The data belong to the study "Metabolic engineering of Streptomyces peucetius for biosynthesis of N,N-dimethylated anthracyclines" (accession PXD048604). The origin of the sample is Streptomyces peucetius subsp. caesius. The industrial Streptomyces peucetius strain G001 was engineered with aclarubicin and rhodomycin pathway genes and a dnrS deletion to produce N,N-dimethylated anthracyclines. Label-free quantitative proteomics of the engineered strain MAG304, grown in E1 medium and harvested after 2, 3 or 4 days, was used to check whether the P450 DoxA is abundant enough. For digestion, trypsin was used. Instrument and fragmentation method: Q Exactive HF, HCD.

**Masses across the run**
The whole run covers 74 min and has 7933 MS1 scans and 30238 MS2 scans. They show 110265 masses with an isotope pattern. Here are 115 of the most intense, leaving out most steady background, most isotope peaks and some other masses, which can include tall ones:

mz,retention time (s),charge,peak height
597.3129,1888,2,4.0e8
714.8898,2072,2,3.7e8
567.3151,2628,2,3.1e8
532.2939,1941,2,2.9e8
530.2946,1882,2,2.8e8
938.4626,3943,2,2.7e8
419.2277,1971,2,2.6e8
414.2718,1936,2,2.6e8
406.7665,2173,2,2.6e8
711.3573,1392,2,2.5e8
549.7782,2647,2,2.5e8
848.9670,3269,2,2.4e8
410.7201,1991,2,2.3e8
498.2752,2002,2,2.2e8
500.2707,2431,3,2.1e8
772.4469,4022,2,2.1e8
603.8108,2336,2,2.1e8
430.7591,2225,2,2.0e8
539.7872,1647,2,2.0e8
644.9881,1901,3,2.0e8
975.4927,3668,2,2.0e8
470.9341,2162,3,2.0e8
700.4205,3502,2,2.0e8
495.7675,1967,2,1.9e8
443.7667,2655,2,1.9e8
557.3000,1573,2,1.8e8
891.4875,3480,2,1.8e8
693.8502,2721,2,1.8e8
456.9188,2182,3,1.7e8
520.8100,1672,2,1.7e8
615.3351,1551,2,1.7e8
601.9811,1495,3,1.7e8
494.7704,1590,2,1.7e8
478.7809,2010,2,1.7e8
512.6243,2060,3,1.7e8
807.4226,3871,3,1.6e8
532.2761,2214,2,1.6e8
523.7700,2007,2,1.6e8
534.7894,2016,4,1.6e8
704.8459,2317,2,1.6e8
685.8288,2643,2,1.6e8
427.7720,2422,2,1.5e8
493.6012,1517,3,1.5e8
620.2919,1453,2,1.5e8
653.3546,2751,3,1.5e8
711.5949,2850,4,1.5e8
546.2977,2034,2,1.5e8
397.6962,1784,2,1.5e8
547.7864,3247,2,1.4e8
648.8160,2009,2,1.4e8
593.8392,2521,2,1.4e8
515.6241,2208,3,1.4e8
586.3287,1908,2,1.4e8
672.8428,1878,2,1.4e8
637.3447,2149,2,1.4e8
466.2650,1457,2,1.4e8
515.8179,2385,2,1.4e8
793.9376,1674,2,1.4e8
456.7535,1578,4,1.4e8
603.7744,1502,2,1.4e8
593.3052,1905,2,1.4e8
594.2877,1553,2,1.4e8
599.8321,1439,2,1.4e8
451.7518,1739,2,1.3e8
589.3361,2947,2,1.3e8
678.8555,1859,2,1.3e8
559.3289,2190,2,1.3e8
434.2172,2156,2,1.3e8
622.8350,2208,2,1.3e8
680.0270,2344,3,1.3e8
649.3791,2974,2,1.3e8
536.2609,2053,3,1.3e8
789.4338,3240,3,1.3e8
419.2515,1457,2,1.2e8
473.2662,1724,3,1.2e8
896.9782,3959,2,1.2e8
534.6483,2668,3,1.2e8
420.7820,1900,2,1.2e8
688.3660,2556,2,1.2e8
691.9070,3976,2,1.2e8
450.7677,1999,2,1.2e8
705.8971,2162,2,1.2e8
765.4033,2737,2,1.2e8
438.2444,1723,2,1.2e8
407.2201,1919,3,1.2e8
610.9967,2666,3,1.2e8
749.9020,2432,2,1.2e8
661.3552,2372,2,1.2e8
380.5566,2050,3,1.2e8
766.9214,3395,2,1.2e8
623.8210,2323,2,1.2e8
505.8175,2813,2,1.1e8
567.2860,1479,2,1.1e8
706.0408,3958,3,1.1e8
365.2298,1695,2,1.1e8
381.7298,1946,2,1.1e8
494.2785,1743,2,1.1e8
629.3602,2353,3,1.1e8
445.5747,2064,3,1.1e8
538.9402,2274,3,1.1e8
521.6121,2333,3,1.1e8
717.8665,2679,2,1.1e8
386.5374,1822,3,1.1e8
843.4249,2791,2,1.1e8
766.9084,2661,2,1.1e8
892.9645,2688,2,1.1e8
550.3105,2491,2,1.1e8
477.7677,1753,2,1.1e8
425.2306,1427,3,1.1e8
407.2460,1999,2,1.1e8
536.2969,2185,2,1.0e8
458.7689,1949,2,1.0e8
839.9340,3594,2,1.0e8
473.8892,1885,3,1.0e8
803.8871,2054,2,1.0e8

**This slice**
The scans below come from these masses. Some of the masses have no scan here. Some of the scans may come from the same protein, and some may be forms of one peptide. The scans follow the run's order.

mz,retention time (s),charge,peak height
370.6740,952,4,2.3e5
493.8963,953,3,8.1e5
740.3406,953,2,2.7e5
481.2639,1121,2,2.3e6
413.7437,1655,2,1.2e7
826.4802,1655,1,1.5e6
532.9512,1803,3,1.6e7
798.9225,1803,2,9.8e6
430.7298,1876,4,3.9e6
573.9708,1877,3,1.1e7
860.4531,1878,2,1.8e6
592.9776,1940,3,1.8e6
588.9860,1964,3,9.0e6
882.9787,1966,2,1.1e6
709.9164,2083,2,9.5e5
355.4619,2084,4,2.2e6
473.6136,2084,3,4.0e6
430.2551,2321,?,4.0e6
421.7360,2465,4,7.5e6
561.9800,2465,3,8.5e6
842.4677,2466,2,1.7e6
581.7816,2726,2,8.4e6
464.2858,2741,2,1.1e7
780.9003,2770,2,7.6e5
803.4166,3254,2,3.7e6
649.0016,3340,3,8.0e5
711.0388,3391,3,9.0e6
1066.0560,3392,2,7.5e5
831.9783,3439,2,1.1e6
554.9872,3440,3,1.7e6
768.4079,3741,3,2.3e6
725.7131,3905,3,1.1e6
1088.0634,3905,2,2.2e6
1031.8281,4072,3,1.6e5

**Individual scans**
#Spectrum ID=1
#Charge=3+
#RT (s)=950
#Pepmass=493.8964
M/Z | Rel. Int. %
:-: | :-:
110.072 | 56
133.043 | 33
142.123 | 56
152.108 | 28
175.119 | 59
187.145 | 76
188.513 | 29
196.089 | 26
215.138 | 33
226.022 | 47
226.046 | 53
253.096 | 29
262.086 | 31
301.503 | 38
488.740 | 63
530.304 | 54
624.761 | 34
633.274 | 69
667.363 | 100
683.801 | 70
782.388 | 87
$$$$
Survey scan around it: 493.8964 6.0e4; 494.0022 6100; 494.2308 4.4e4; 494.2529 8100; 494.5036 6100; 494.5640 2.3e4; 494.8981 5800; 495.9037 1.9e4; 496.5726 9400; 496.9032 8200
Matched peaks:
ion	m/z
y1+ +R	175.119
y5+	530.304
y6+ +H	667.363
y7+ +D	782.388
y9++ +GH	488.740
y11++ +C(+57.02)E	633.274
y12++ +T	683.801
b2+ +LT	215.138
y11-NH3++	624.761
a2+	187.145
TC(+57.02) internal	262.086
imm(H)	110.072
imm(C(cam))	133.043
Leading candidate: LTC(+57.02)EGHDHANAVR, probability 99%

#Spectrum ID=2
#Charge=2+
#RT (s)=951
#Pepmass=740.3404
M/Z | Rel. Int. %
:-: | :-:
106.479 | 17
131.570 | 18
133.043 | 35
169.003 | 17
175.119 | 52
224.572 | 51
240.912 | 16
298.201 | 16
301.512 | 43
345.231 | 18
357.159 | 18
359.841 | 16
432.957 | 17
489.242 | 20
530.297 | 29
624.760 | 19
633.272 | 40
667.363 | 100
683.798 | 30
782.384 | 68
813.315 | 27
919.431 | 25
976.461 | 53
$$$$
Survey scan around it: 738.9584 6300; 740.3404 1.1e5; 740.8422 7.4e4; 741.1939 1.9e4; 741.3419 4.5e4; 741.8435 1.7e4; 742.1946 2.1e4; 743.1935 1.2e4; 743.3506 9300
The same neutral mass as scan 1, in a different charge state and at about the same time. The peaks in common include that scan's y1+, y5+, y6+, y7+, y11++ and y12++.
Matched peaks:
ion	m/z
y1+ +R	175.119
y3+ +AV	345.231
y5+ +AN	530.297
y6+ +H	667.363
y7+ +D	782.384
y8+ +H	919.431
y9+ +G	976.461
y11++ +C(+57.02)E	633.272
y12++ +T	683.798
b7+	813.315
y11-NH3++	624.760
b3-H2O+	357.159
imm(C(cam))	133.043
Leading candidate: LTC(+57.02)EGHDHANAVR, probability 99%

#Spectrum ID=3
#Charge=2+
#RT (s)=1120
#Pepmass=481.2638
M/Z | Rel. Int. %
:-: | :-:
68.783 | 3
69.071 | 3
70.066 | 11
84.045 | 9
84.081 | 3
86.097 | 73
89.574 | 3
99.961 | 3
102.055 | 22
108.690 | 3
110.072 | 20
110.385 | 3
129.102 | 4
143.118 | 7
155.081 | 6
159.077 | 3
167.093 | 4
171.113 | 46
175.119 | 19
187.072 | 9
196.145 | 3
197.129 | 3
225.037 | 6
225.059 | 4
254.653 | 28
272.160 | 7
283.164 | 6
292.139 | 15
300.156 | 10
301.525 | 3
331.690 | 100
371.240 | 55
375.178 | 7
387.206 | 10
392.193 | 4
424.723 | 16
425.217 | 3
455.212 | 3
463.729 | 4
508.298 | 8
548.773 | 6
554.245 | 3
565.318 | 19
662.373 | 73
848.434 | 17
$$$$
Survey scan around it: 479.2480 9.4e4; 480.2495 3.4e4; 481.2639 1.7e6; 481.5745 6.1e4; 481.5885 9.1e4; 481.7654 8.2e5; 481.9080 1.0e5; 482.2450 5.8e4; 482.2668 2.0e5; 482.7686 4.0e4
Matched peaks:
ion	m/z
y1+ +R	175.119
y3+ +PV	371.240
y4+ +H	508.298
y4++	254.653
y5+ +G	565.318
y5++	283.164
y6+ +P	662.373
y6++	331.690
y8+ +GE	848.434
y8++	424.723
b2+ +IG	171.113
b3+ +E	300.156
y7-H2O++	387.206
a2+	143.118
a3+	272.160
PG internal	155.081
GE-CO internal	159.077
GE internal	187.072
PV internal	197.129
PGH internal	292.139
imm(P)	70.066
imm(E-H2O)	84.045
imm(L/I)	86.097
imm(E)	102.055
imm(H)	110.072
Leading candidate: IGEPGHPVR, probability 99%

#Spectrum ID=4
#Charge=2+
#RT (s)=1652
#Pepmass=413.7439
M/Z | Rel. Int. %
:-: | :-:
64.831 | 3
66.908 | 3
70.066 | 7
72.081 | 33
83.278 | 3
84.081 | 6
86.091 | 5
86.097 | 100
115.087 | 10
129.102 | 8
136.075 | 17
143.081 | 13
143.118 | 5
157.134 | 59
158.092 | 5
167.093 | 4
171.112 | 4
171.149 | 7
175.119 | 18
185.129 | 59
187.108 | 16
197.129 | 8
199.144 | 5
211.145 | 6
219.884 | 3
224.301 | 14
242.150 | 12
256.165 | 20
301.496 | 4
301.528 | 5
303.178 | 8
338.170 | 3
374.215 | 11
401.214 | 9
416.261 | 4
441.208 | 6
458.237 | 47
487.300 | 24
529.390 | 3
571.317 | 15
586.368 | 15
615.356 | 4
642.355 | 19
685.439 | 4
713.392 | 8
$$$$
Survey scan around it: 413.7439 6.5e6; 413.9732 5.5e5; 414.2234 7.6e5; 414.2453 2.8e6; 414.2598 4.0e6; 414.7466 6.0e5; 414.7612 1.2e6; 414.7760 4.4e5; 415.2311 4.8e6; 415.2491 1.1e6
Matched peaks:
ion	m/z
y1+ +R	175.119
y3+ +PE	401.214
y4+ +G	458.237
y5+ +L	571.317
y6+ +A	642.355
y7+ +A	713.392
b2+ +LA	185.129
b3+ +A	256.165
y1-NH3+	158.092
y4-NH3+	441.208
a2+	157.134
AA-CO internal	115.087
AA internal	143.081
LG-CO internal	143.118
LG internal	171.112
ALG internal	242.150
imm(P)	70.066
imm(L/I)	86.097
Leading candidate: LAALGPER, probability 99%

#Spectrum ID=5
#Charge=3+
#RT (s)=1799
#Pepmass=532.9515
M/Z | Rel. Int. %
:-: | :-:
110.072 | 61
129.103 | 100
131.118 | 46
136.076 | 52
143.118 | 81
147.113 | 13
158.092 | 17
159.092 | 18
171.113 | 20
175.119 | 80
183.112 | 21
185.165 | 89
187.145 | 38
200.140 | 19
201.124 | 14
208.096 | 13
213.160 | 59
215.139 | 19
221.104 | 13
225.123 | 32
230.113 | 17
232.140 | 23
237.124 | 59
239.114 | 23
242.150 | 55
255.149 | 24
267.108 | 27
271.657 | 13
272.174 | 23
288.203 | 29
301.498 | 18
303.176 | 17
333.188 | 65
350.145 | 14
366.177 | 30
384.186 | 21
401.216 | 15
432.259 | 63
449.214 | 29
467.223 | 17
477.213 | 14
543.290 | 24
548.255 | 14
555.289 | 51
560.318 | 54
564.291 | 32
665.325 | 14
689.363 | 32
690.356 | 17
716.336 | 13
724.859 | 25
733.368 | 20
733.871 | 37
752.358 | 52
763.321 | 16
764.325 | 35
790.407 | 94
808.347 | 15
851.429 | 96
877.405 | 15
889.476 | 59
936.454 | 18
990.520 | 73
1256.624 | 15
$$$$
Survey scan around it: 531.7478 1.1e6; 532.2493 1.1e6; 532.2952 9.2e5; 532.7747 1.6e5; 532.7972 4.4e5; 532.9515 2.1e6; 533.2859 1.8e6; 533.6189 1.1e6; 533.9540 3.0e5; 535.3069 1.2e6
Matched peaks:
ion	m/z
y1+ +R	175.119
y2+ +G	232.140
y3+ +T	333.188
y4+ +V	432.259
y5+ +Q	560.318
y6+ +E	689.363
y7+ +T	790.407
y8+ +V	889.476
y9+ +T	990.520
y10++ +H	564.291
y11+ +E	1256.624
b2+ +IQ	242.150
y1-NH3+	158.092
y5-NH3+	543.290
y5-H2O++	271.657
y10-H2O++	555.289
y13-H2O++	733.368
y13-NH3++	733.871
b2-NH3+	225.123
b6-H2O+	690.356
TV-H2O internal	183.112
TV internal	201.124
HT-H2O internal	221.104
HT internal	239.114
EH internal	267.108
VEH internal	366.177
VEHT internal	467.223
imm(H)	110.072
Leading candidate: IQVEHTVTEQVTGR, probability 99%

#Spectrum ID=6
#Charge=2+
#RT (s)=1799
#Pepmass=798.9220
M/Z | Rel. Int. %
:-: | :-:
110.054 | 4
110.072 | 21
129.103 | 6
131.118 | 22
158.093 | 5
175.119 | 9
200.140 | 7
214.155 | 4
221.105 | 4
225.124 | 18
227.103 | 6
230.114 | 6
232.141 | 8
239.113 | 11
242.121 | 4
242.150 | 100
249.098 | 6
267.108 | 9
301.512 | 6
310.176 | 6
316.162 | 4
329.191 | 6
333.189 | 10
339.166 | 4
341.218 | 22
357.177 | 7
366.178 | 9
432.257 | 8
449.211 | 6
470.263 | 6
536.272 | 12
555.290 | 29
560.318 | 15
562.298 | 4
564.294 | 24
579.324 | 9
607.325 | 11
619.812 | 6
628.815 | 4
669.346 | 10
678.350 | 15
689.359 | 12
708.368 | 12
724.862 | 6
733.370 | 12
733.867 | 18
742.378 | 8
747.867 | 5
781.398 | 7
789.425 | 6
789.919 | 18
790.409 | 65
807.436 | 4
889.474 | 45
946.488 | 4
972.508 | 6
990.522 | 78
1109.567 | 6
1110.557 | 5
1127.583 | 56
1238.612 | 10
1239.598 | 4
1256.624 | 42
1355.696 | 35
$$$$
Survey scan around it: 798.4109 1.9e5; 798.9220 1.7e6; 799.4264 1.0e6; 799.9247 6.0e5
Same neutral mass as scan 5, in a different charge state and at about the same time. Shared peaks include scan 5's y4+, y5+, y6+, y7+, y8+, y9+, y10++ and y11+.
Matched peaks:
ion	m/z
y1+ +R	175.119
y2+ +G	232.141
y3+ +T	333.189
y4+ +V	432.257
y5+ +Q	560.318
y6+ +E	689.359
y7+ +T	790.409
y8+ +V	889.474
y9+ +T	990.522
y10+ +H	1127.583
y10++	564.294
y11+ +E	1256.624
y11++	628.815
y12+ +V	1355.696
y12++	678.350
y13++ +Q	742.378
b2+ +IQ	242.150
b3+ +V	341.218
b4+ +E	470.263
b5+ +H	607.325
b6+ +T	708.368
b7+ +V	807.436
y1-NH3+	158.093
y3-NH3+	316.162
y9-H2O+	972.508
y10-H2O+	1109.567
y10-NH3+	1110.557
y10-H2O++	555.290
y11-H2O+	1238.612
y11-NH3+	1239.598
y11-H2O++	619.812
y12-H2O++	669.346
y13-H2O++	733.370
y13-NH3++	733.867
b2-NH3+	225.124
b7-H2O+	789.425
a2+	214.155
a5+	579.324
precursor-H2O++	789.919
HT-H2O internal	221.105
HT internal	239.113
EH-H2O internal	249.098
EH internal	267.108
QVE-H2O internal	339.166
QVE internal	357.177
VEH internal	366.178
imm(H)	110.072
Leading candidate: IQVEHTVTEQVTGR, probability 99%

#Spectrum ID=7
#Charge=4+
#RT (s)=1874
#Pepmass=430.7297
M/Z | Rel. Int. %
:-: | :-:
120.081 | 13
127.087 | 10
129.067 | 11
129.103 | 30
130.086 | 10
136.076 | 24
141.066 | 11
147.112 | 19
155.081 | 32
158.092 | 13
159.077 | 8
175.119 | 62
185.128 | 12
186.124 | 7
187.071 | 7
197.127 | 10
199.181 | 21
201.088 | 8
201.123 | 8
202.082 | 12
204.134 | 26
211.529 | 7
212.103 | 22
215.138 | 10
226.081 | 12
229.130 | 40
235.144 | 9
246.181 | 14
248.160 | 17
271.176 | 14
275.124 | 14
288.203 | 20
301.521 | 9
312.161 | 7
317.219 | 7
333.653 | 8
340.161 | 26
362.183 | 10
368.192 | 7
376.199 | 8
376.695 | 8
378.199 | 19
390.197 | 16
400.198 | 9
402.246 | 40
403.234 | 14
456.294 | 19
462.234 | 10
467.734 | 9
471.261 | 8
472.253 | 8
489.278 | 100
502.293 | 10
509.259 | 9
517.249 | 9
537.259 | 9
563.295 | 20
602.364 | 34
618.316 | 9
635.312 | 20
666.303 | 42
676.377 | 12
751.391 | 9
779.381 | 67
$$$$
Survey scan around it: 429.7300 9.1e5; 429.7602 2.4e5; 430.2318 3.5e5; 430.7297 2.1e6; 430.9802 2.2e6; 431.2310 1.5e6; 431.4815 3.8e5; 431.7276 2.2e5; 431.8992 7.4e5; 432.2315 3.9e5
Matched peaks:
ion	m/z
y1+ +R	175.119
y2+ +L	288.203
y3+ +N	402.246
y4+ +S	489.278
y5+ +L	602.364
y9++	471.261
b3+ +VYH	400.198
b4+ +H	537.259
b5+ +E	666.303
b5++	333.653
b6+ +I	779.381
b6++	390.197
y1-NH3+	158.092
y2-NH3+	271.176
y4-NH3+	472.253
a2+	235.144
a4+	509.259
a6+	751.391
PG-CO internal	127.087
PG internal	155.081
LS internal	201.123
SN internal	202.082
PGG internal	212.103
HH internal	275.124
PGGQ internal	340.161
HHEI internal	517.249
imm(Y)	136.076
Leading candidate: VYHHEIPGGQLSNLR, probability 99%

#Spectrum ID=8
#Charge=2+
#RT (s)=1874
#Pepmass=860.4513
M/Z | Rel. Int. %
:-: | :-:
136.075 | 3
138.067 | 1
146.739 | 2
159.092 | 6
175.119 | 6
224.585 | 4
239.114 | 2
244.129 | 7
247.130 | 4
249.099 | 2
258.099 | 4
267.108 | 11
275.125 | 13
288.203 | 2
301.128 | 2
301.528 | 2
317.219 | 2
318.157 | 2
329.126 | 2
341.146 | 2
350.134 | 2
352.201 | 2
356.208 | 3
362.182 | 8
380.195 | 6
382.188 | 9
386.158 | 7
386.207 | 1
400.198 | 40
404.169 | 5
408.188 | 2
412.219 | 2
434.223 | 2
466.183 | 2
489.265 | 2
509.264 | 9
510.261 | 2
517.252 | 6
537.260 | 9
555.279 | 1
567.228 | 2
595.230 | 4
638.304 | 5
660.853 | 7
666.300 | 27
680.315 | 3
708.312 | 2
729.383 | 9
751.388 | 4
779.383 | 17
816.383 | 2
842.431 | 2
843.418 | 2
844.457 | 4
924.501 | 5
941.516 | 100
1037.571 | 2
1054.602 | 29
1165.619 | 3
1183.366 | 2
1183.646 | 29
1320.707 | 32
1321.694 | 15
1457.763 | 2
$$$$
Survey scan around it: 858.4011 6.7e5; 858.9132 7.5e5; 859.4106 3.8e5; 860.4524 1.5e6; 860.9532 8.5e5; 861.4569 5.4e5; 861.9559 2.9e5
Same neutral mass as scan 7, in a different charge state and at about the same time. Shared peaks include that scan's b3+, b4+, b5+, b6+, y1+ and y2+.
Matched peaks:
ion	m/z
y1+ +R	175.119
y2+ +L	288.203
y8+	844.457
y9+ +P	941.516
y10+ +I	1054.602
y11+ +E	1183.646
y12+ +H	1320.707
y12++	660.853
y13+ +H	1457.763
y13++	729.383
b3+ +VYH	400.198
b4+ +H	537.260
b5+ +E	666.300
b6+ +I	779.383
y10-NH3+	1037.571
b3-H2O+	382.188
a4+	509.264
a5+	638.304
a6+	751.388
HE-CO internal	239.114
HH-CO internal	247.130
HE-H2O internal	249.099
HE internal	267.108
HH internal	275.125
YH internal	301.128
HEI-H2O internal	362.182
HEI internal	380.195
HHE-H2O internal	386.158
HHE internal	404.169
HHEI internal	517.252
YHHE internal	567.228
imm(Y)	136.075
Leading candidate: VYHHEIPGGQLSNLR, probability 99%

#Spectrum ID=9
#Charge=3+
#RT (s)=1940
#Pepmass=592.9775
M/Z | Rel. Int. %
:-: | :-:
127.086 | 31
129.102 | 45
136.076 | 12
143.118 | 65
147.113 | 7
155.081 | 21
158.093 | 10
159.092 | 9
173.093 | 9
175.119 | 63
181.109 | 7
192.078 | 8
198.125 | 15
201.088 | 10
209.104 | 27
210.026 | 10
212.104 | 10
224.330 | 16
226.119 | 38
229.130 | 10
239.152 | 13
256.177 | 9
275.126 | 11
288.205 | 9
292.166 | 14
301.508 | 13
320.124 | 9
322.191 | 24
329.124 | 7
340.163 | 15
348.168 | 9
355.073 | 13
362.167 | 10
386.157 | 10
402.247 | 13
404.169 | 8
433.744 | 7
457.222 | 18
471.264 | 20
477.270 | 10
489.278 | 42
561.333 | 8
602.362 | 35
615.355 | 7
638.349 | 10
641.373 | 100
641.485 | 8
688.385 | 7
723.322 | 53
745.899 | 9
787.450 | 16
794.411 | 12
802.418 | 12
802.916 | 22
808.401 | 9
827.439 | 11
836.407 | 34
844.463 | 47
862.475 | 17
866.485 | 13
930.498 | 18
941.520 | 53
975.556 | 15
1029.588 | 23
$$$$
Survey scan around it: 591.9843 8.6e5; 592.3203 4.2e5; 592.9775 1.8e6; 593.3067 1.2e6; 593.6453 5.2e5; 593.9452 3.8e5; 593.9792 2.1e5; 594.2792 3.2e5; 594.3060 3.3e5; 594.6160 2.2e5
Relative to scan 7, the neutral mass is about 57.02 Da heavier. The peaks in common include that scan's y1+, y2+, y3+, y4+, y5+ and y9++. Shifted by that mass, divided by the ion's charge: that scan's b3+ to 457.222, b5+ to 723.322, b5++ to 362.167, b6+ to 836.407.
Matched peaks:
ion	m/z
y1+ +R	175.119
y2+ +L	288.205
y3+ +N	402.247
y4+ +S	489.278
y5+ +L	602.362
y7+ +GQ	787.450
y8+ +G	844.463
y9+ +P	941.520
y9++	471.264
b3+ +(+57.02)-VYH	457.222
b5+ +HE	723.322
b5++	362.167
b6+ +I	836.407
y1-NH3+	158.093
y8-NH3+	827.439
y14-NH3++	802.418
a1+	129.102
a2+	292.166
PG-CO internal	127.086
PG internal	155.081
PGG internal	212.104
HH internal	275.126
PGGQ internal	340.163
HHE-H2O internal	386.157
HHE internal	404.169
imm(Y)	136.076
y14-NH3++ iso1	802.916
Leading candidate: (+57.02)-VYHHEIPGGQLSNLR, probability 55%; VYH(+57.02)HEIPGGQLSNLR, probability 15%; another sequence or form, probability 30%

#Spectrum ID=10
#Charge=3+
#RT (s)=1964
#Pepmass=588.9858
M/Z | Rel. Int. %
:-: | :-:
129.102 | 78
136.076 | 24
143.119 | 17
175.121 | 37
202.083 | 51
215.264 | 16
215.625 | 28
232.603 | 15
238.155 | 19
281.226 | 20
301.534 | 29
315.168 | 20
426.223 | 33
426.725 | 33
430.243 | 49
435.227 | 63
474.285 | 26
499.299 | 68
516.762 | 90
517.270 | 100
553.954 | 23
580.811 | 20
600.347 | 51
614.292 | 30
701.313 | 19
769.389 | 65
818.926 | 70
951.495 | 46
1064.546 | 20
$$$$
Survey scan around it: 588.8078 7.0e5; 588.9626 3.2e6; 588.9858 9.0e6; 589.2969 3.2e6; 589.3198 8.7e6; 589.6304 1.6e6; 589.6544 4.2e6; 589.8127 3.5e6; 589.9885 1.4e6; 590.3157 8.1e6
Matched peaks:
ion	m/z
y1+ +R	175.121
y4+ +PTG	430.243
y4++	215.625
y5+ +S	517.270
y14++	769.389
y15++ +V	818.926
b9+	1064.546
b10-NH3++	580.811
imm(Y)	136.076
Leading candidate: KVYRPFESGLASPTGR, probability 90%

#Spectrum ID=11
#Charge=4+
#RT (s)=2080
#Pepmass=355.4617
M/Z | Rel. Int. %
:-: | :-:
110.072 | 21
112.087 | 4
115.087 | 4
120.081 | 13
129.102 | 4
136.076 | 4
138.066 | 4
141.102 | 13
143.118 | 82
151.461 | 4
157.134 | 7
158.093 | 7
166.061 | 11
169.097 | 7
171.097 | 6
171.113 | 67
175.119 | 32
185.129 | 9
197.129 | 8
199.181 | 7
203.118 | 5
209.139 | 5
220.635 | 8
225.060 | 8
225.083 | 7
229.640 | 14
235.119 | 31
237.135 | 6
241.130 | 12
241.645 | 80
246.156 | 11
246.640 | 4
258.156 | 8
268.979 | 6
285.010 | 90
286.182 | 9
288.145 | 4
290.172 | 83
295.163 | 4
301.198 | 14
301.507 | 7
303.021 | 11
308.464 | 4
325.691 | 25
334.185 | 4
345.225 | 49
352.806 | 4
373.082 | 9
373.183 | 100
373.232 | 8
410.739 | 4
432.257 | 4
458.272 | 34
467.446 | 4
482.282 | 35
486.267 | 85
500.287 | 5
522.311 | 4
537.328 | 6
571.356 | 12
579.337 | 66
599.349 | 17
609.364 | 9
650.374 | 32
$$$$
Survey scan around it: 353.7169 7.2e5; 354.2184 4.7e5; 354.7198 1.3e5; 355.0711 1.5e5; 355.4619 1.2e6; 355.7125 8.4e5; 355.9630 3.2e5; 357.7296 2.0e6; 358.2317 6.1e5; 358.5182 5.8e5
Matched peaks:
ion	m/z
y1+ +R	175.119
y2+ +A	246.156
y3+ +V	345.225
y4+ +H	482.282
y4++	241.645
y5+ +P	579.337
y5++	290.172
y6+ +A	650.374
y6++	325.691
y8++ +AV	410.739
b2+ +TR	258.156
b3+ +D	373.183
b4+ +L	486.267
b5+ +L	599.349
y1-NH3+	158.093
b2-NH3+	241.130
a4+	458.272
a5+	571.356
AP-CO internal	141.102
AV-CO internal	143.118
LA-CO internal	157.134
AP internal	169.097
AV internal	171.113
LA internal	185.129
HV-CO internal	209.139
PH internal	235.119
HV internal	237.135
PHV internal	334.185
imm(H)	110.072
imm(R-NH3)	112.087
Leading candidate: TRDLLAVAPHVAR, probability 99%

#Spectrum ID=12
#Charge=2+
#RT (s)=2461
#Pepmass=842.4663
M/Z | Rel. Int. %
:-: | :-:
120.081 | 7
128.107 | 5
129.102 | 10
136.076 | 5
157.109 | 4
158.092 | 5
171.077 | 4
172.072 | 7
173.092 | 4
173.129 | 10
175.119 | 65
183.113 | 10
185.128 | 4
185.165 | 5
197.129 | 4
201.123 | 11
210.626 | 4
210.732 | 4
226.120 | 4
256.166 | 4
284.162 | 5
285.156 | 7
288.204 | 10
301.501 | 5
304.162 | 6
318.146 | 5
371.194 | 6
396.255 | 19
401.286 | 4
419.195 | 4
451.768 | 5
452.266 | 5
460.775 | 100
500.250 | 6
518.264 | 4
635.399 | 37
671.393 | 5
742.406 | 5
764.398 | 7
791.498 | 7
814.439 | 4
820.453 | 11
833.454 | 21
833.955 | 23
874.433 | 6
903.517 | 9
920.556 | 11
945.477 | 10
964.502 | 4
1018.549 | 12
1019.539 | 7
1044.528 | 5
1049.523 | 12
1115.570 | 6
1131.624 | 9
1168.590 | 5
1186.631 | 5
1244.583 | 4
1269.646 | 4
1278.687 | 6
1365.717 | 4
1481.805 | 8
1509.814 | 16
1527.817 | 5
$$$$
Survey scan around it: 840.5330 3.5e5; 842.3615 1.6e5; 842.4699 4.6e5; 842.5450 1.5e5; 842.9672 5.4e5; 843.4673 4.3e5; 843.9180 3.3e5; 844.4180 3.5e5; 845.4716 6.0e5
Matched peaks:
ion	m/z
y1+ +R	175.119
y2+ +L	288.204
y3+ +L	401.286
y5+ +PH	635.399
y6+ +R	791.498
y7+ +E	920.556
y7++	460.775
y12++	742.406
b2+ +VT	201.123
b9+	1049.523
b13+	1509.814
y1-H2O+	157.109
y1-NH3+	158.092
y7-NH3+	903.517
y7-H2O++	451.768
y7-NH3++	452.266
y8-NH3+	1018.549
y9-NH3+	1131.624
y10-NH3+	1278.687
y11-NH3+	1365.717
b2-H2O+	183.113
b3-H2O+	284.162
b4-H2O+	371.194
b5-H2O+	518.264
a2+	173.129
a13+	1481.805
precursor-H2O++	833.454
precursor-NH3++	833.955
imm(F)	120.081
Leading candidate: VTTSFIDERPHLLR, probability 99%

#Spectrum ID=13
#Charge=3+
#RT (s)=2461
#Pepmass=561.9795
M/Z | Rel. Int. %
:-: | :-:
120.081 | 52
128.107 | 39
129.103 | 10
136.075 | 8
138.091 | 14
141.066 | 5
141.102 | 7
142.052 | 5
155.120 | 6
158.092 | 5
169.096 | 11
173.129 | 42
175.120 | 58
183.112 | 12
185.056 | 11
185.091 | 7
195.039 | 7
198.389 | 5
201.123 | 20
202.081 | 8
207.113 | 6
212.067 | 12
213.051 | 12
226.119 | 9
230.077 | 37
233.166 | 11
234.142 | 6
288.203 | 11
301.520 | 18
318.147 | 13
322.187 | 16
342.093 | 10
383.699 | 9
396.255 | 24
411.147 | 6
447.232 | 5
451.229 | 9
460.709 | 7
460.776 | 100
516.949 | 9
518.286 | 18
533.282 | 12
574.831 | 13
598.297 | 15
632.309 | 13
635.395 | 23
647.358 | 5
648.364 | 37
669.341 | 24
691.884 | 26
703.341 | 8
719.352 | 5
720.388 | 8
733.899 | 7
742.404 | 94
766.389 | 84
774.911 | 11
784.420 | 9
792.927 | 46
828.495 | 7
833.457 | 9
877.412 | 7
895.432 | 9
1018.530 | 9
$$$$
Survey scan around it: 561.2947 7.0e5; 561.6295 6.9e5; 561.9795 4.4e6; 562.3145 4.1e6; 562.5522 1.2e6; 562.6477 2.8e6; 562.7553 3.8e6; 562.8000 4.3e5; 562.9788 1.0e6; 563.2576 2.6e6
Same neutral mass as scan 12, in a different charge state and at about the same time. Recurring here: scan 12's b2+, y1+, y2+, y5+, y7++ and y12++.
Matched peaks:
ion	m/z
y1+ +R	175.120
y2+ +L	288.203
y5+ +PHL	635.395
y6++ +R	396.255
y7++ +E	460.776
y8++ +D	518.286
y9++ +I	574.831
y10++ +F	648.364
y11++ +S	691.884
y12++ +T	742.404
y13++ +T	792.927
b2+ +VT	201.123
y1-NH3+	158.092
y12-NH3++	733.899
y13-NH3++	784.420
b2-H2O+	183.112
a2+	173.129
imm(F)	120.081
Leading candidate: VTTSFIDERPHLLR, probability 99%
Probably mixed in: DNEPAFEFR (2+, m/z 562.76): b2+ 230.077, y2+ 322.187, y3+ 451.229, y4+ 598.297, y6+ 766.389, y7+ 895.432

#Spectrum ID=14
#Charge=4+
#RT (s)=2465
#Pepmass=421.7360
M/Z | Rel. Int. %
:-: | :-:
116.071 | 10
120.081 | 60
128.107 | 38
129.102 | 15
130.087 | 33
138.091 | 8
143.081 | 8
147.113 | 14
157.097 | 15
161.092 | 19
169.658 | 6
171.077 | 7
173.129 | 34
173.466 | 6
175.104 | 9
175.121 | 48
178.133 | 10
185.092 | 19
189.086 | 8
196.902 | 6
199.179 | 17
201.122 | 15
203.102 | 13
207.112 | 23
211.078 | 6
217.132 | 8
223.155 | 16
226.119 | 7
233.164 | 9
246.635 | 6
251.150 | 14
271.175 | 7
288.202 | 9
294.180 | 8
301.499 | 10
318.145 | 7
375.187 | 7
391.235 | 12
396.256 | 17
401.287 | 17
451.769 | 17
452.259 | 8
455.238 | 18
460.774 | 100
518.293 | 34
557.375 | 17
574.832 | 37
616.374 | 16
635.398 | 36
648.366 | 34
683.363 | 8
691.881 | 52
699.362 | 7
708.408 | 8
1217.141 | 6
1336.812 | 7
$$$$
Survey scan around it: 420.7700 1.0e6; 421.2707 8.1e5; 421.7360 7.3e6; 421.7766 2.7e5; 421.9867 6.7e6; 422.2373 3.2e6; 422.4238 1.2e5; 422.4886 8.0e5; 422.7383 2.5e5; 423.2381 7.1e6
The same neutral mass as scan 13, in a different charge state and at about the same time. The peaks in common include that scan's y2+, y5+, y6++, y7++, y8++, y9++, y10++ and y11++.
Matched peaks:
ion	m/z
y1+ +R	175.121
y2+ +L	288.202
y3+ +L	401.287
y5+ +PH	635.398
y6++ +R	396.256
y7++ +E	460.774
y8++ +D	518.293
y9++ +I	574.832
y10++ +F	648.366
y11++ +S	691.881
b2+ +VT	201.122
y2-NH3+	271.175
y7-H2O++	451.769
y7-NH3++	452.259
y11-NH3++	683.363
a2+	173.129
TS-CO internal	161.092
TS-H2O internal	171.077
TT-H2O internal	185.092
TS internal	189.086
TT internal	203.102
HL-CO internal	223.155
HL internal	251.150
imm(F)	120.081
Leading candidate: VTTSFIDERPHLLR, probability 99%

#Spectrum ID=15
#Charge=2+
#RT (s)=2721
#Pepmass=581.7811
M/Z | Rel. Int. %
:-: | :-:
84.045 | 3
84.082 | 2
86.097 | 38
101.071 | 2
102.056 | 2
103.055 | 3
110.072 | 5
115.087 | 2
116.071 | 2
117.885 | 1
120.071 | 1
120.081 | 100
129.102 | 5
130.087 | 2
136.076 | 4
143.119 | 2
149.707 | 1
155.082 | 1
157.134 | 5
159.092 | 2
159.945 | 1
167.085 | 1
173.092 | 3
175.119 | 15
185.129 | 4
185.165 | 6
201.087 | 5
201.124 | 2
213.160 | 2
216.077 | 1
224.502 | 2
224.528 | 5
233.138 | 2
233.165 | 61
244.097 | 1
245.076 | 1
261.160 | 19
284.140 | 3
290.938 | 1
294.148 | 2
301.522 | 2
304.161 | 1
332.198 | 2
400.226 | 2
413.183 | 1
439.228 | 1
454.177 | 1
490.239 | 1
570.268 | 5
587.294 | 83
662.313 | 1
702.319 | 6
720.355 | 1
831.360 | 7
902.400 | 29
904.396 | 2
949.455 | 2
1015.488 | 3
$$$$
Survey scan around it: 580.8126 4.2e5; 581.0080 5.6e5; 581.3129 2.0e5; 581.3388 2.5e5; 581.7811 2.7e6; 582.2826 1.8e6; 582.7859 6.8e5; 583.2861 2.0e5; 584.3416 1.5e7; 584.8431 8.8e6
Matched peaks:
ion	m/z
y1+ +R	175.119
y2+ +E	304.161
y3+ +W	490.239
y4+ +P	587.294
y4++	294.148
y5+ +D	702.319
y6+ +E	831.360
y7+ +A	902.400
y8+ +L	1015.488
b2+ +FL	261.160
b3+ +A	332.198
y4-NH3+	570.268
a2+	233.165
LA-CO internal	157.134
AE-CO internal	173.092
LA internal	185.129
AE internal	201.087
ED internal	245.076
PW internal	284.140
PWE internal	413.183
imm(E-H2O)	84.045
imm(L/I)	86.097
imm(E)	102.056
imm(F)	120.081
imm(W)	159.092
Leading candidate: FLAEDPWER, probability 99%

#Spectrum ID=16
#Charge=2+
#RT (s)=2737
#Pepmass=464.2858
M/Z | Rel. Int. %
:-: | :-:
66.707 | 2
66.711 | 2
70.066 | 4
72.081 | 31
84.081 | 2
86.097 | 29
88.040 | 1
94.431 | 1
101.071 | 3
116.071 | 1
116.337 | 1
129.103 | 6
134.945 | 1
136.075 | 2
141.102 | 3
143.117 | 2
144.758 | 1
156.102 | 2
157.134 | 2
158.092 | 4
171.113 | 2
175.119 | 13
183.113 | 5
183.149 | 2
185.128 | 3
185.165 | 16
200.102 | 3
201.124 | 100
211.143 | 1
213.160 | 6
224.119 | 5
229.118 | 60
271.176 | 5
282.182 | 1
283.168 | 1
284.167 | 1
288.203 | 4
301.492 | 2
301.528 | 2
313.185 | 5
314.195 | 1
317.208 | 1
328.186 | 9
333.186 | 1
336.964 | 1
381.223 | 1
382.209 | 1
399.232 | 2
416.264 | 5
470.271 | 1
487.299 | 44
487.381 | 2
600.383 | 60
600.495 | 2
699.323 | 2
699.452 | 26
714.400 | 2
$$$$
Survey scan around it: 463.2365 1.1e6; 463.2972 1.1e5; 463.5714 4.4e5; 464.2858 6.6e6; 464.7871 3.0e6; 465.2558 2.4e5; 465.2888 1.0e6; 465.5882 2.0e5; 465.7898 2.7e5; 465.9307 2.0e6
Matched peaks:
ion	m/z
y1+ +R	175.119
y2+ +L	288.203
y3+ +Q	416.264
y4+ +A	487.299
y5+ +I	600.383
y6+ +V	699.452
b2+ +DL	229.118
b3+ +V	328.186
y1-NH3+	158.092
y2-NH3+	271.176
y3-NH3+	399.232
y4-NH3+	470.271
a1+	88.040
a2+	201.124
IA-CO internal	157.134
IA internal	185.128
LV-CO internal	185.165
AQ internal	200.102
LV internal	213.160
IAQ internal	313.185
imm(V)	72.081
imm(L/I)	86.097
imm(Q)	101.071
Leading candidate: DLVIAQLR, probability 99%

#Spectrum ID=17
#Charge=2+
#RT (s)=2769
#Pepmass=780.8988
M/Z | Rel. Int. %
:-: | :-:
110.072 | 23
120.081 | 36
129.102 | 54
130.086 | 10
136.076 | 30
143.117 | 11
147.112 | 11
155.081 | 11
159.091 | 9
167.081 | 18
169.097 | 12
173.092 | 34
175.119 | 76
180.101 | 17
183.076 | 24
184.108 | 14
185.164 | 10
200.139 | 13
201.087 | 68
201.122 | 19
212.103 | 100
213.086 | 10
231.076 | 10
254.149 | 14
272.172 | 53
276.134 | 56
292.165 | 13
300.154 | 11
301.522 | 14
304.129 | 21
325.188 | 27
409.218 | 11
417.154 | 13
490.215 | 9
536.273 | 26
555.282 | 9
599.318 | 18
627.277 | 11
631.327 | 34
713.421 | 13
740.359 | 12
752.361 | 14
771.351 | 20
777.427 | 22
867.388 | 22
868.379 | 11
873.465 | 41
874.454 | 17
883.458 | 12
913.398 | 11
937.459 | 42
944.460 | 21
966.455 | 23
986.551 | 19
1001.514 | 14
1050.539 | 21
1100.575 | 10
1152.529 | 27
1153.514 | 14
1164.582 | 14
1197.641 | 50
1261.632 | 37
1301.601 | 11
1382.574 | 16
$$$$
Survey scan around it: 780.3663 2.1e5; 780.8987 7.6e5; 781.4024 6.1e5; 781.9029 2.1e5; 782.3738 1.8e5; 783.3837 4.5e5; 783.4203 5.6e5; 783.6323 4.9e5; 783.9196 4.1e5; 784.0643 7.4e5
Matched peaks:
ion	m/z
y1+ +R	175.119
y6+	777.427
y7+ +C(+57.02)	937.459
y8+ +I	1050.539
y9+ +N	1164.582
y10+ +P	1261.632
y10++	631.327
b2+ +EA	201.087
b3+ +V	300.154
y7-CH4SO+	873.465
y10-CH4SO+	1197.641
y10-CH4SO++	599.318
b2-H2O+	183.076
b8-H2O+	867.388
b8-NH3+	868.379
a2+	173.092
PNI internal	325.188
Leading candidate: EAVPNIC(+57.02)TQM(+15.99)LLR, probability 99%

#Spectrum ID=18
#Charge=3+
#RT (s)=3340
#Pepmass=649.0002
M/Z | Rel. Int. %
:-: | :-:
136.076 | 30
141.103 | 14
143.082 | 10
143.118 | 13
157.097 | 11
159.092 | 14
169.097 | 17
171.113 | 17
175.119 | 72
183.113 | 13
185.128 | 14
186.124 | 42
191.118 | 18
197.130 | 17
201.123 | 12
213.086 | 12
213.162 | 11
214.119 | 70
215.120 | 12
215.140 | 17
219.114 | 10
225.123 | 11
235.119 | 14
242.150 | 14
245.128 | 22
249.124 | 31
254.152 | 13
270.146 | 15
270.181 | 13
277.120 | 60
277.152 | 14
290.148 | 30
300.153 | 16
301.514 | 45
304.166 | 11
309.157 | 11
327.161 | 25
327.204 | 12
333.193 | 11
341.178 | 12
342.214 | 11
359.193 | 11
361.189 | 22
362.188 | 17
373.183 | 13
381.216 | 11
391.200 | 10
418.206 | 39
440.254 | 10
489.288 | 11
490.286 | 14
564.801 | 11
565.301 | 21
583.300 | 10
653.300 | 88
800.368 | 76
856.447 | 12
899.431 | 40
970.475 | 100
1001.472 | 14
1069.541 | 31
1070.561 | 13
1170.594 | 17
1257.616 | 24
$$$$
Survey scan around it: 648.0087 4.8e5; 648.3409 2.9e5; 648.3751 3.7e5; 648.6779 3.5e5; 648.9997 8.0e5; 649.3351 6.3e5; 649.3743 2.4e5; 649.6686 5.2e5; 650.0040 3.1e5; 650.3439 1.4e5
Matched peaks:
ion	m/z
y1+ +R	175.119
y5+	653.300
y6+ +F	800.368
y7+ +V	899.431
y8+ +A	970.475
y9+ +V	1069.541
y10+ +T	1170.594
y11+ +S	1257.616
b2+ +AA	143.082
b3+ +F	290.148
LGV internal	270.181
ELG internal	300.153
STVA internal	359.193
Leading candidate: AAFELGVSTVAVFPHEDR, probability 99%

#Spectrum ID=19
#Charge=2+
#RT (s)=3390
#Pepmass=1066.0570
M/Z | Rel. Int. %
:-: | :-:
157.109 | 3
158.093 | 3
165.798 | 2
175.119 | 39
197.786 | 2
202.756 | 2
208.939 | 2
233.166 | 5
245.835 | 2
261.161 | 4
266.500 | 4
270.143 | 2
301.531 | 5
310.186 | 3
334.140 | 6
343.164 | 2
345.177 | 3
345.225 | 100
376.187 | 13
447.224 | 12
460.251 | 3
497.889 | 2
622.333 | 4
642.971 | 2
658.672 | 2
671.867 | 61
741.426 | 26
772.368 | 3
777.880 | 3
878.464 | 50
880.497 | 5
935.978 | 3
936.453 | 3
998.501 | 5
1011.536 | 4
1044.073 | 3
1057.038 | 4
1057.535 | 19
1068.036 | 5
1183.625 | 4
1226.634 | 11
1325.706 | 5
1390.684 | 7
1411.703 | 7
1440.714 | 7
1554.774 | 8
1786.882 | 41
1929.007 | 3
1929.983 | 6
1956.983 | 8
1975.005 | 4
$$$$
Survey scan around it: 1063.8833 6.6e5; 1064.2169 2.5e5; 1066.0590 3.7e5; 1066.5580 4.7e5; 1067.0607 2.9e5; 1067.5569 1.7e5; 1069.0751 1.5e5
Matched peaks:
ion	m/z
y1+ +R	175.119
y3+ +AV	345.225
y4+ +D	460.251
y7+ +PAI	741.426
y11++	622.333
y12++ +V	671.867
y16++	878.464
y17++ +D	935.978
b2+ +IF	261.161
b3+ +D	376.187
b4+ +A	447.224
b12+	1390.684
b16+	1786.882
b18+ +AV	1956.983
y1-H2O+	157.109
y1-NH3+	158.093
y8-NH3+	880.497
y9-NH3+	1011.536
y11-NH3+	1226.634
y12-NH3+	1325.706
y14-NH3+	1554.774
a2+	233.166
precursor-H2O++	1057.038
precursor-NH3++	1057.535
FDA internal	334.140
LND internal	343.164
Leading candidate: IFDALNDVSQMRPAIDAVR, probability 99%

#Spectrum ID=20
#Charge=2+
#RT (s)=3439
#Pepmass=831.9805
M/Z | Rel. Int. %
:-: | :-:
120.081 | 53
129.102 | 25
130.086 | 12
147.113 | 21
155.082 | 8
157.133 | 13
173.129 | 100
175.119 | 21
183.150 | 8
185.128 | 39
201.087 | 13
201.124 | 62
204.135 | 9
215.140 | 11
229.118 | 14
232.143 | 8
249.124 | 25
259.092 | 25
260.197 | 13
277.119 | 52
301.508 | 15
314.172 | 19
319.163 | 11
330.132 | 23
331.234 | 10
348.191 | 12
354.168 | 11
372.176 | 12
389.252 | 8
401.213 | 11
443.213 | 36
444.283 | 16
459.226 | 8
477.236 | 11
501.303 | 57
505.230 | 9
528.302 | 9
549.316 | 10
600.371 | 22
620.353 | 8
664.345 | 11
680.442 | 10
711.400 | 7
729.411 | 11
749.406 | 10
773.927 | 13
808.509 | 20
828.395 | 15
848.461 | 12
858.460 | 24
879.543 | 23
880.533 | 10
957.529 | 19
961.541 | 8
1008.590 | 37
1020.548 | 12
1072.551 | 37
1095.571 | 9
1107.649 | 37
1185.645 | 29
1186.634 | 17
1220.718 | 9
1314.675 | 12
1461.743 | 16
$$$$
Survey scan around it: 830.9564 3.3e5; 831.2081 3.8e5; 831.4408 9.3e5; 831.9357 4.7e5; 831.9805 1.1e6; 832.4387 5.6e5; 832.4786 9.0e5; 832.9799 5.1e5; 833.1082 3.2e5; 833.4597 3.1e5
Matched peaks:
ion	m/z
y1+ +K	147.113
y2+ +I	260.197
y3+ +A	331.234
y6+ +HVL	680.442
y8+ +GA	808.509
y9+ +A	879.543
y10+ +E	1008.590
y11+ +V	1107.649
b2+ +LA	185.128
b3+ +E	314.172
b4+ +E	443.213
y1-H2O+	129.102
y1-NH3+	130.086
a2+	157.133
AEE internal	330.132
EEI-H2O internal	354.168
EEI internal	372.176
Leading candidate: LAEEIVEAGAHVLAIK, probability 99%
Probably mixed in: TVFELDVEEVGPSLK (2+, m/z 831.43): b2+ 201.124, b3+ 348.191, y4+ 444.283, b4+ 477.236, y5+ 501.303, y6+ 600.371, y7+ 729.411, y8+ 858.460, y9+ 957.529, y10+ 1072.551, y12+ 1314.675, y13+ 1461.743

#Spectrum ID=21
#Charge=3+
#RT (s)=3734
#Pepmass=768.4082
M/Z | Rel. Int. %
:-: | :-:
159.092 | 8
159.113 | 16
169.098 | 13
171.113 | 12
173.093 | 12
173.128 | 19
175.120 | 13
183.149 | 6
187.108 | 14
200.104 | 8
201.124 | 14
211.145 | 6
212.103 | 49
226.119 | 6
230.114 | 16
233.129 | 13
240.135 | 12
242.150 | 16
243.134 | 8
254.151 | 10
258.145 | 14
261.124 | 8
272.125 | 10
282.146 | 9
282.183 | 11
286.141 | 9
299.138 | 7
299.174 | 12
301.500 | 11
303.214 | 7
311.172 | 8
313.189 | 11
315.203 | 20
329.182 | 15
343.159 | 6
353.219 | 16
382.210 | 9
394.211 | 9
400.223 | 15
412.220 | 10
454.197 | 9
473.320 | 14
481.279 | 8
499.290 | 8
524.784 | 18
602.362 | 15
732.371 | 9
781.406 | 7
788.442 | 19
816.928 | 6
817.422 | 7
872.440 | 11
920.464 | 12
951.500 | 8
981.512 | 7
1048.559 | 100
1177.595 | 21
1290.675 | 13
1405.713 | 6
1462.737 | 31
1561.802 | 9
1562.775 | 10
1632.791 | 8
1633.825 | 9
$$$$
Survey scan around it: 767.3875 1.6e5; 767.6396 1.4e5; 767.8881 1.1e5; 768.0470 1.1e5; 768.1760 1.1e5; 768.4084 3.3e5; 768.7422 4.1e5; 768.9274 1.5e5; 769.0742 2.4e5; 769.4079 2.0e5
Matched peaks:
ion	m/z
y2+ +RK	303.214
y4+ +AV	473.320
y5+ +E	602.362
y6+ +W	788.442
y7+ +Y	951.500
y8+ +P	1048.559
y8++	524.784
y9+ +E	1177.595
y10+ +L	1290.675
y11+ +D	1405.713
y12+ +G	1462.737
y13+ +V	1561.802
y13++	781.406
y14++ +A	816.928
b2+ +AT	173.093
b3+ +G	230.114
y15-NH3++	872.440
b3-H2O+	212.103
b5-H2O+	412.220
GL internal	171.113
LS-CO internal	173.128
QA internal	200.104
LS internal	201.124
PY-CO internal	233.129
GLS-H2O internal	240.135
LQ internal	242.150
LE internal	243.134
GLS internal	258.145
PY internal	261.124
VGD internal	272.125
GDL internal	286.141
QAV internal	299.174
SLQ-H2O internal	311.172
LQA internal	313.189
SLQ internal	329.182
AVGD internal	343.159
SLQA internal	400.223
imm(W)	159.092
y14++ iso1	817.422
Leading candidate: ATGLSLQAVGDLEPYWEAVRK, probability 99%

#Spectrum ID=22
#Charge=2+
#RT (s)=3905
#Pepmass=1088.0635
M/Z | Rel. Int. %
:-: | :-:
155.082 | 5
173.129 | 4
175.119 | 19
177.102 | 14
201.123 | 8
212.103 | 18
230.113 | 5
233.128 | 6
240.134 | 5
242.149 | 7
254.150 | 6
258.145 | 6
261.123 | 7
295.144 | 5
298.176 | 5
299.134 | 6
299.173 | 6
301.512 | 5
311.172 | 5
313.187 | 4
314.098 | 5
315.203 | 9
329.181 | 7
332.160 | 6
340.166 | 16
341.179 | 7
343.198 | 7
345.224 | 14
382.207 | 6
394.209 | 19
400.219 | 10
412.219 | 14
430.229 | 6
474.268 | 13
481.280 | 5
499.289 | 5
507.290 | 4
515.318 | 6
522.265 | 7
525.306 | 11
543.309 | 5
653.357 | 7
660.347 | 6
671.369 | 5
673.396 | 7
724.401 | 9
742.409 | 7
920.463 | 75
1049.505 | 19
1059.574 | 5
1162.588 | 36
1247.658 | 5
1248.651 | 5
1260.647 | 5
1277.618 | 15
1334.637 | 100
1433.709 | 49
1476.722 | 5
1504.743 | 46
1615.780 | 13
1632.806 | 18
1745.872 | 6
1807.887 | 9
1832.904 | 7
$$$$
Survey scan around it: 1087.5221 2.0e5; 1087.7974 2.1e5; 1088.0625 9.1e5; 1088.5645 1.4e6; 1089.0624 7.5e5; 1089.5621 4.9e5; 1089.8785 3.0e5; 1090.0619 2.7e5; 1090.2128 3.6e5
Compared with scan 21, the neutral mass is about 128.09 Da lighter. Recurring here: that scan's b3+. Shifted by that mass: that scan's y2+ to 175.119 (y1+ here), y4+ to 345.224 (y3+ here), y5+ to 474.268 (y4+ here), y6+ to 660.347 (y5+ here), y8+ to 920.463 (y7+ here).
Matched peaks:
ion	m/z
y1+ +R	175.119
y3+ +AV	345.224
y4+ +E	474.268
y5+ +W	660.347
y7+ +PY	920.463
y8+ +E	1049.505
y9+ +L	1162.588
y10+ +D	1277.618
y11+ +G	1334.637
y12+ +V	1433.709
y13+ +A	1504.743
y14+ +Q	1632.806
y15+ +L	1745.872
y16+ +S	1832.904
b3+ +ATG	230.113
b4+ +L	343.198
b5+ +S	430.229
b6+ +L	543.309
b7+ +Q	671.369
b8+ +A	742.409
y14-NH3+	1615.780
b2-H2O+	155.082
b3-H2O+	212.103
b5-H2O+	412.219
b6-H2O+	525.306
b7-H2O+	653.357
b8-H2O+	724.401
a4+	315.203
a6+	515.318
LS-CO internal	173.129
LS internal	201.123
PY-CO internal	233.128
GLS-H2O internal	240.134
LQ internal	242.149
GLS internal	258.145
PY internal	261.123
QAV internal	299.173
SLQ-H2O internal	311.172
LQA internal	313.187
SLQ internal	329.181
SLQA internal	400.219
Leading candidate: ATGLSLQAVGDLEPYWEAVR, probability 99%

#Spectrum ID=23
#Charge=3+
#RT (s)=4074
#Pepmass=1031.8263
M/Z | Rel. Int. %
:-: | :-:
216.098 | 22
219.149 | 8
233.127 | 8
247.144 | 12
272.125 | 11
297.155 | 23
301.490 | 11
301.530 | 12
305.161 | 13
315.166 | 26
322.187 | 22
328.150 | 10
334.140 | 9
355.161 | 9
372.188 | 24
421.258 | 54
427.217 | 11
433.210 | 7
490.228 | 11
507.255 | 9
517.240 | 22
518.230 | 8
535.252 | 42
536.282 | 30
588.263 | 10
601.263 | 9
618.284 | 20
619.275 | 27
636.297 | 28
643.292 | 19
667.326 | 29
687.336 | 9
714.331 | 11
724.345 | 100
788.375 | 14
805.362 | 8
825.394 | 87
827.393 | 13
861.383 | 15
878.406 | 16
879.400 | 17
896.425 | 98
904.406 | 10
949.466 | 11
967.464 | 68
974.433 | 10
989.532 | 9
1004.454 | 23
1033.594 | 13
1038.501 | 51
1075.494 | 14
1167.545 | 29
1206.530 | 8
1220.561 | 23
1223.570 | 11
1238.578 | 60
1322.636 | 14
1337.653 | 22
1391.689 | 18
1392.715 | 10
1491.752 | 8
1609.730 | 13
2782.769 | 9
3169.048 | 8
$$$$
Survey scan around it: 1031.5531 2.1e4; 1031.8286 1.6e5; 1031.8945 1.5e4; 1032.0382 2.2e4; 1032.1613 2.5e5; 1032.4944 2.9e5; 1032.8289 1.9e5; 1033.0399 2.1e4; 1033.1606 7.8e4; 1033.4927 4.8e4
Matched peaks:
ion	m/z
y2+ +FR	322.187
y3+ +V	421.258
y4+ +D	536.282
y5+ +M	667.326
y6+ +G	724.345
y7+ +T	825.394
y9+ +AA	967.464
y10+ +A	1038.501
y11+ +E	1167.545
y12+ +A	1238.578
y13+ +V	1337.653
b2+ +NT	216.098
b3+ +V	315.166
b4+ +G	372.188
b5+ +Y	535.252
b6+ +T	636.297
b8+ +PY	896.425
b11+ +PTE	1223.570
b12+ +V	1322.636
b15+ +TDA	1609.730
y2-NH3+	305.161
y9-H2O+	949.466
y12-H2O+	1220.561
y16-NH3++	827.393
b3-H2O+	297.155
b4-NH3+	355.161
b5-H2O+	517.240
b5-NH3+	518.230
b6-H2O+	618.284
b6-NH3+	619.275
b8-H2O+	878.406
b8-NH3+	879.400
b11-NH3+	1206.530
a5+	507.255
FV-CO internal	219.149
FV internal	247.144
AEA internal	272.125
PTE internal	328.150
DAF internal	334.140
PTEV internal	427.217
DAFV internal	433.210
PYPTE internal	588.263
PTEVTD internal	643.292
PYPTEV internal	687.336
Leading candidate: NTVGYTPYPTEVTDAFVAEAAATGMDVFR, probability 99%

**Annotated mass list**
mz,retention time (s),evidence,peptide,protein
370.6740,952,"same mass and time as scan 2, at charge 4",LTC(+57.02)EGHDHANAVR,Pyruvate carboxylase (A0ABY6HZW2)
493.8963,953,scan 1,LTC(+57.02)EGHDHANAVR,Pyruvate carboxylase (A0ABY6HZW2)
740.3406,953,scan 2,LTC(+57.02)EGHDHANAVR,Pyruvate carboxylase (A0ABY6HZW2)
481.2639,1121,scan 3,IGEPGHPVR,Pyruvate carboxylase (A0ABY6HZW2)
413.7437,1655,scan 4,LAALGPER,Pyruvate carboxylase (A0ABY6HZW2)
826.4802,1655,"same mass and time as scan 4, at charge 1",LAALGPER,Pyruvate carboxylase (A0ABY6HZW2)
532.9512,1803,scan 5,IQVEHTVTEQVTGR,Pyruvate carboxylase (A0ABY6HZW2)
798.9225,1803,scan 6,IQVEHTVTEQVTGR,Pyruvate carboxylase (A0ABY6HZW2)
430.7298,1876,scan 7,VYHHEIPGGQLSNLR,Pyruvate carboxylase (A0ABY6HZW2)
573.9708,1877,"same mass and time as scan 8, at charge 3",VYHHEIPGGQLSNLR,Pyruvate carboxylase (A0ABY6HZW2)
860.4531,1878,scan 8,VYHHEIPGGQLSNLR,Pyruvate carboxylase (A0ABY6HZW2)
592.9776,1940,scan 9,(+57.02)-VYHHEIPGGQLSNLR (uncertain),"Pyruvate carboxylase (A0ABY6HZW2), if the peptide is right"
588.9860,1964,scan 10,KVYRPFESGLASPTGR,Pyruvate carboxylase (A0ABY6HZW2)
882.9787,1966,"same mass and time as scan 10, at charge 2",KVYRPFESGLASPTGR,Pyruvate carboxylase (A0ABY6HZW2)
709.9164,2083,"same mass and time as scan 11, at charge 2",TRDLLAVAPHVAR,Pyruvate carboxylase (A0ABY6HZW2)
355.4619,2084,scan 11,TRDLLAVAPHVAR,Pyruvate carboxylase (A0ABY6HZW2)
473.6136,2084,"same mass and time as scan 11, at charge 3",TRDLLAVAPHVAR,Pyruvate carboxylase (A0ABY6HZW2)
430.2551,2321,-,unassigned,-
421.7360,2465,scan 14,VTTSFIDERPHLLR,Pyruvate carboxylase (A0ABY6HZW2)
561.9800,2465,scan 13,VTTSFIDERPHLLR,Pyruvate carboxylase (A0ABY6HZW2)
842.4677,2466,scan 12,VTTSFIDERPHLLR,Pyruvate carboxylase (A0ABY6HZW2)
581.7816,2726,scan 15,FLAEDPWER,Pyruvate carboxylase (A0ABY6HZW2)
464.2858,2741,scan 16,DLVIAQLR,Pyruvate carboxylase (A0ABY6HZW2)
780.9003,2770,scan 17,EAVPNIC(+57.02)TQM(+15.99)LLR,Pyruvate carboxylase (A0ABY6HZW2)
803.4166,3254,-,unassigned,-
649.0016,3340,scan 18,AAFELGVSTVAVFPHEDR,Pyruvate carboxylase (A0ABY6HZW2)
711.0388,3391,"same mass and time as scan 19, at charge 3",IFDALNDVSQMRPAIDAVR,Pyruvate carboxylase (A0ABY6HZW2)
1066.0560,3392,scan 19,IFDALNDVSQMRPAIDAVR,Pyruvate carboxylase (A0ABY6HZW2)
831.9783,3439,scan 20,LAEEIVEAGAHVLAIK,Pyruvate carboxylase (A0ABY6HZW2)
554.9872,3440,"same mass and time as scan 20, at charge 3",LAEEIVEAGAHVLAIK,Pyruvate carboxylase (A0ABY6HZW2)
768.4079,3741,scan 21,ATGLSLQAVGDLEPYWEAVRK,Pyruvate carboxylase (A0ABY6HZW2)
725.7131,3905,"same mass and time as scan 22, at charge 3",ATGLSLQAVGDLEPYWEAVR,Pyruvate carboxylase (A0ABY6HZW2)
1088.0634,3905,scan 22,ATGLSLQAVGDLEPYWEAVR,Pyruvate carboxylase (A0ABY6HZW2)
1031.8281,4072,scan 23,NTVGYTPYPTEVTDAFVAEAAATGMDVFR,Pyruvate carboxylase (A0ABY6HZW2)

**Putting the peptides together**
- Scans 1, 2, 3, 4, 5, 6, 7, 8, 10, 11, 12, 13, 14, 15, 16, 17, 18, 19, 20, 21, 22 and 23: 17 peptides of Pyruvate carboxylase (OGH68_01335, A0ABY6HZW2). These scans cover residues 20-37, 51-59, 293-314, 393-405, 440-453, 507-514, 546-558, 580-588, 594-606, 609-656, 689-704 and 785-835 of its 1126 residues. Scan 9 may belong here too.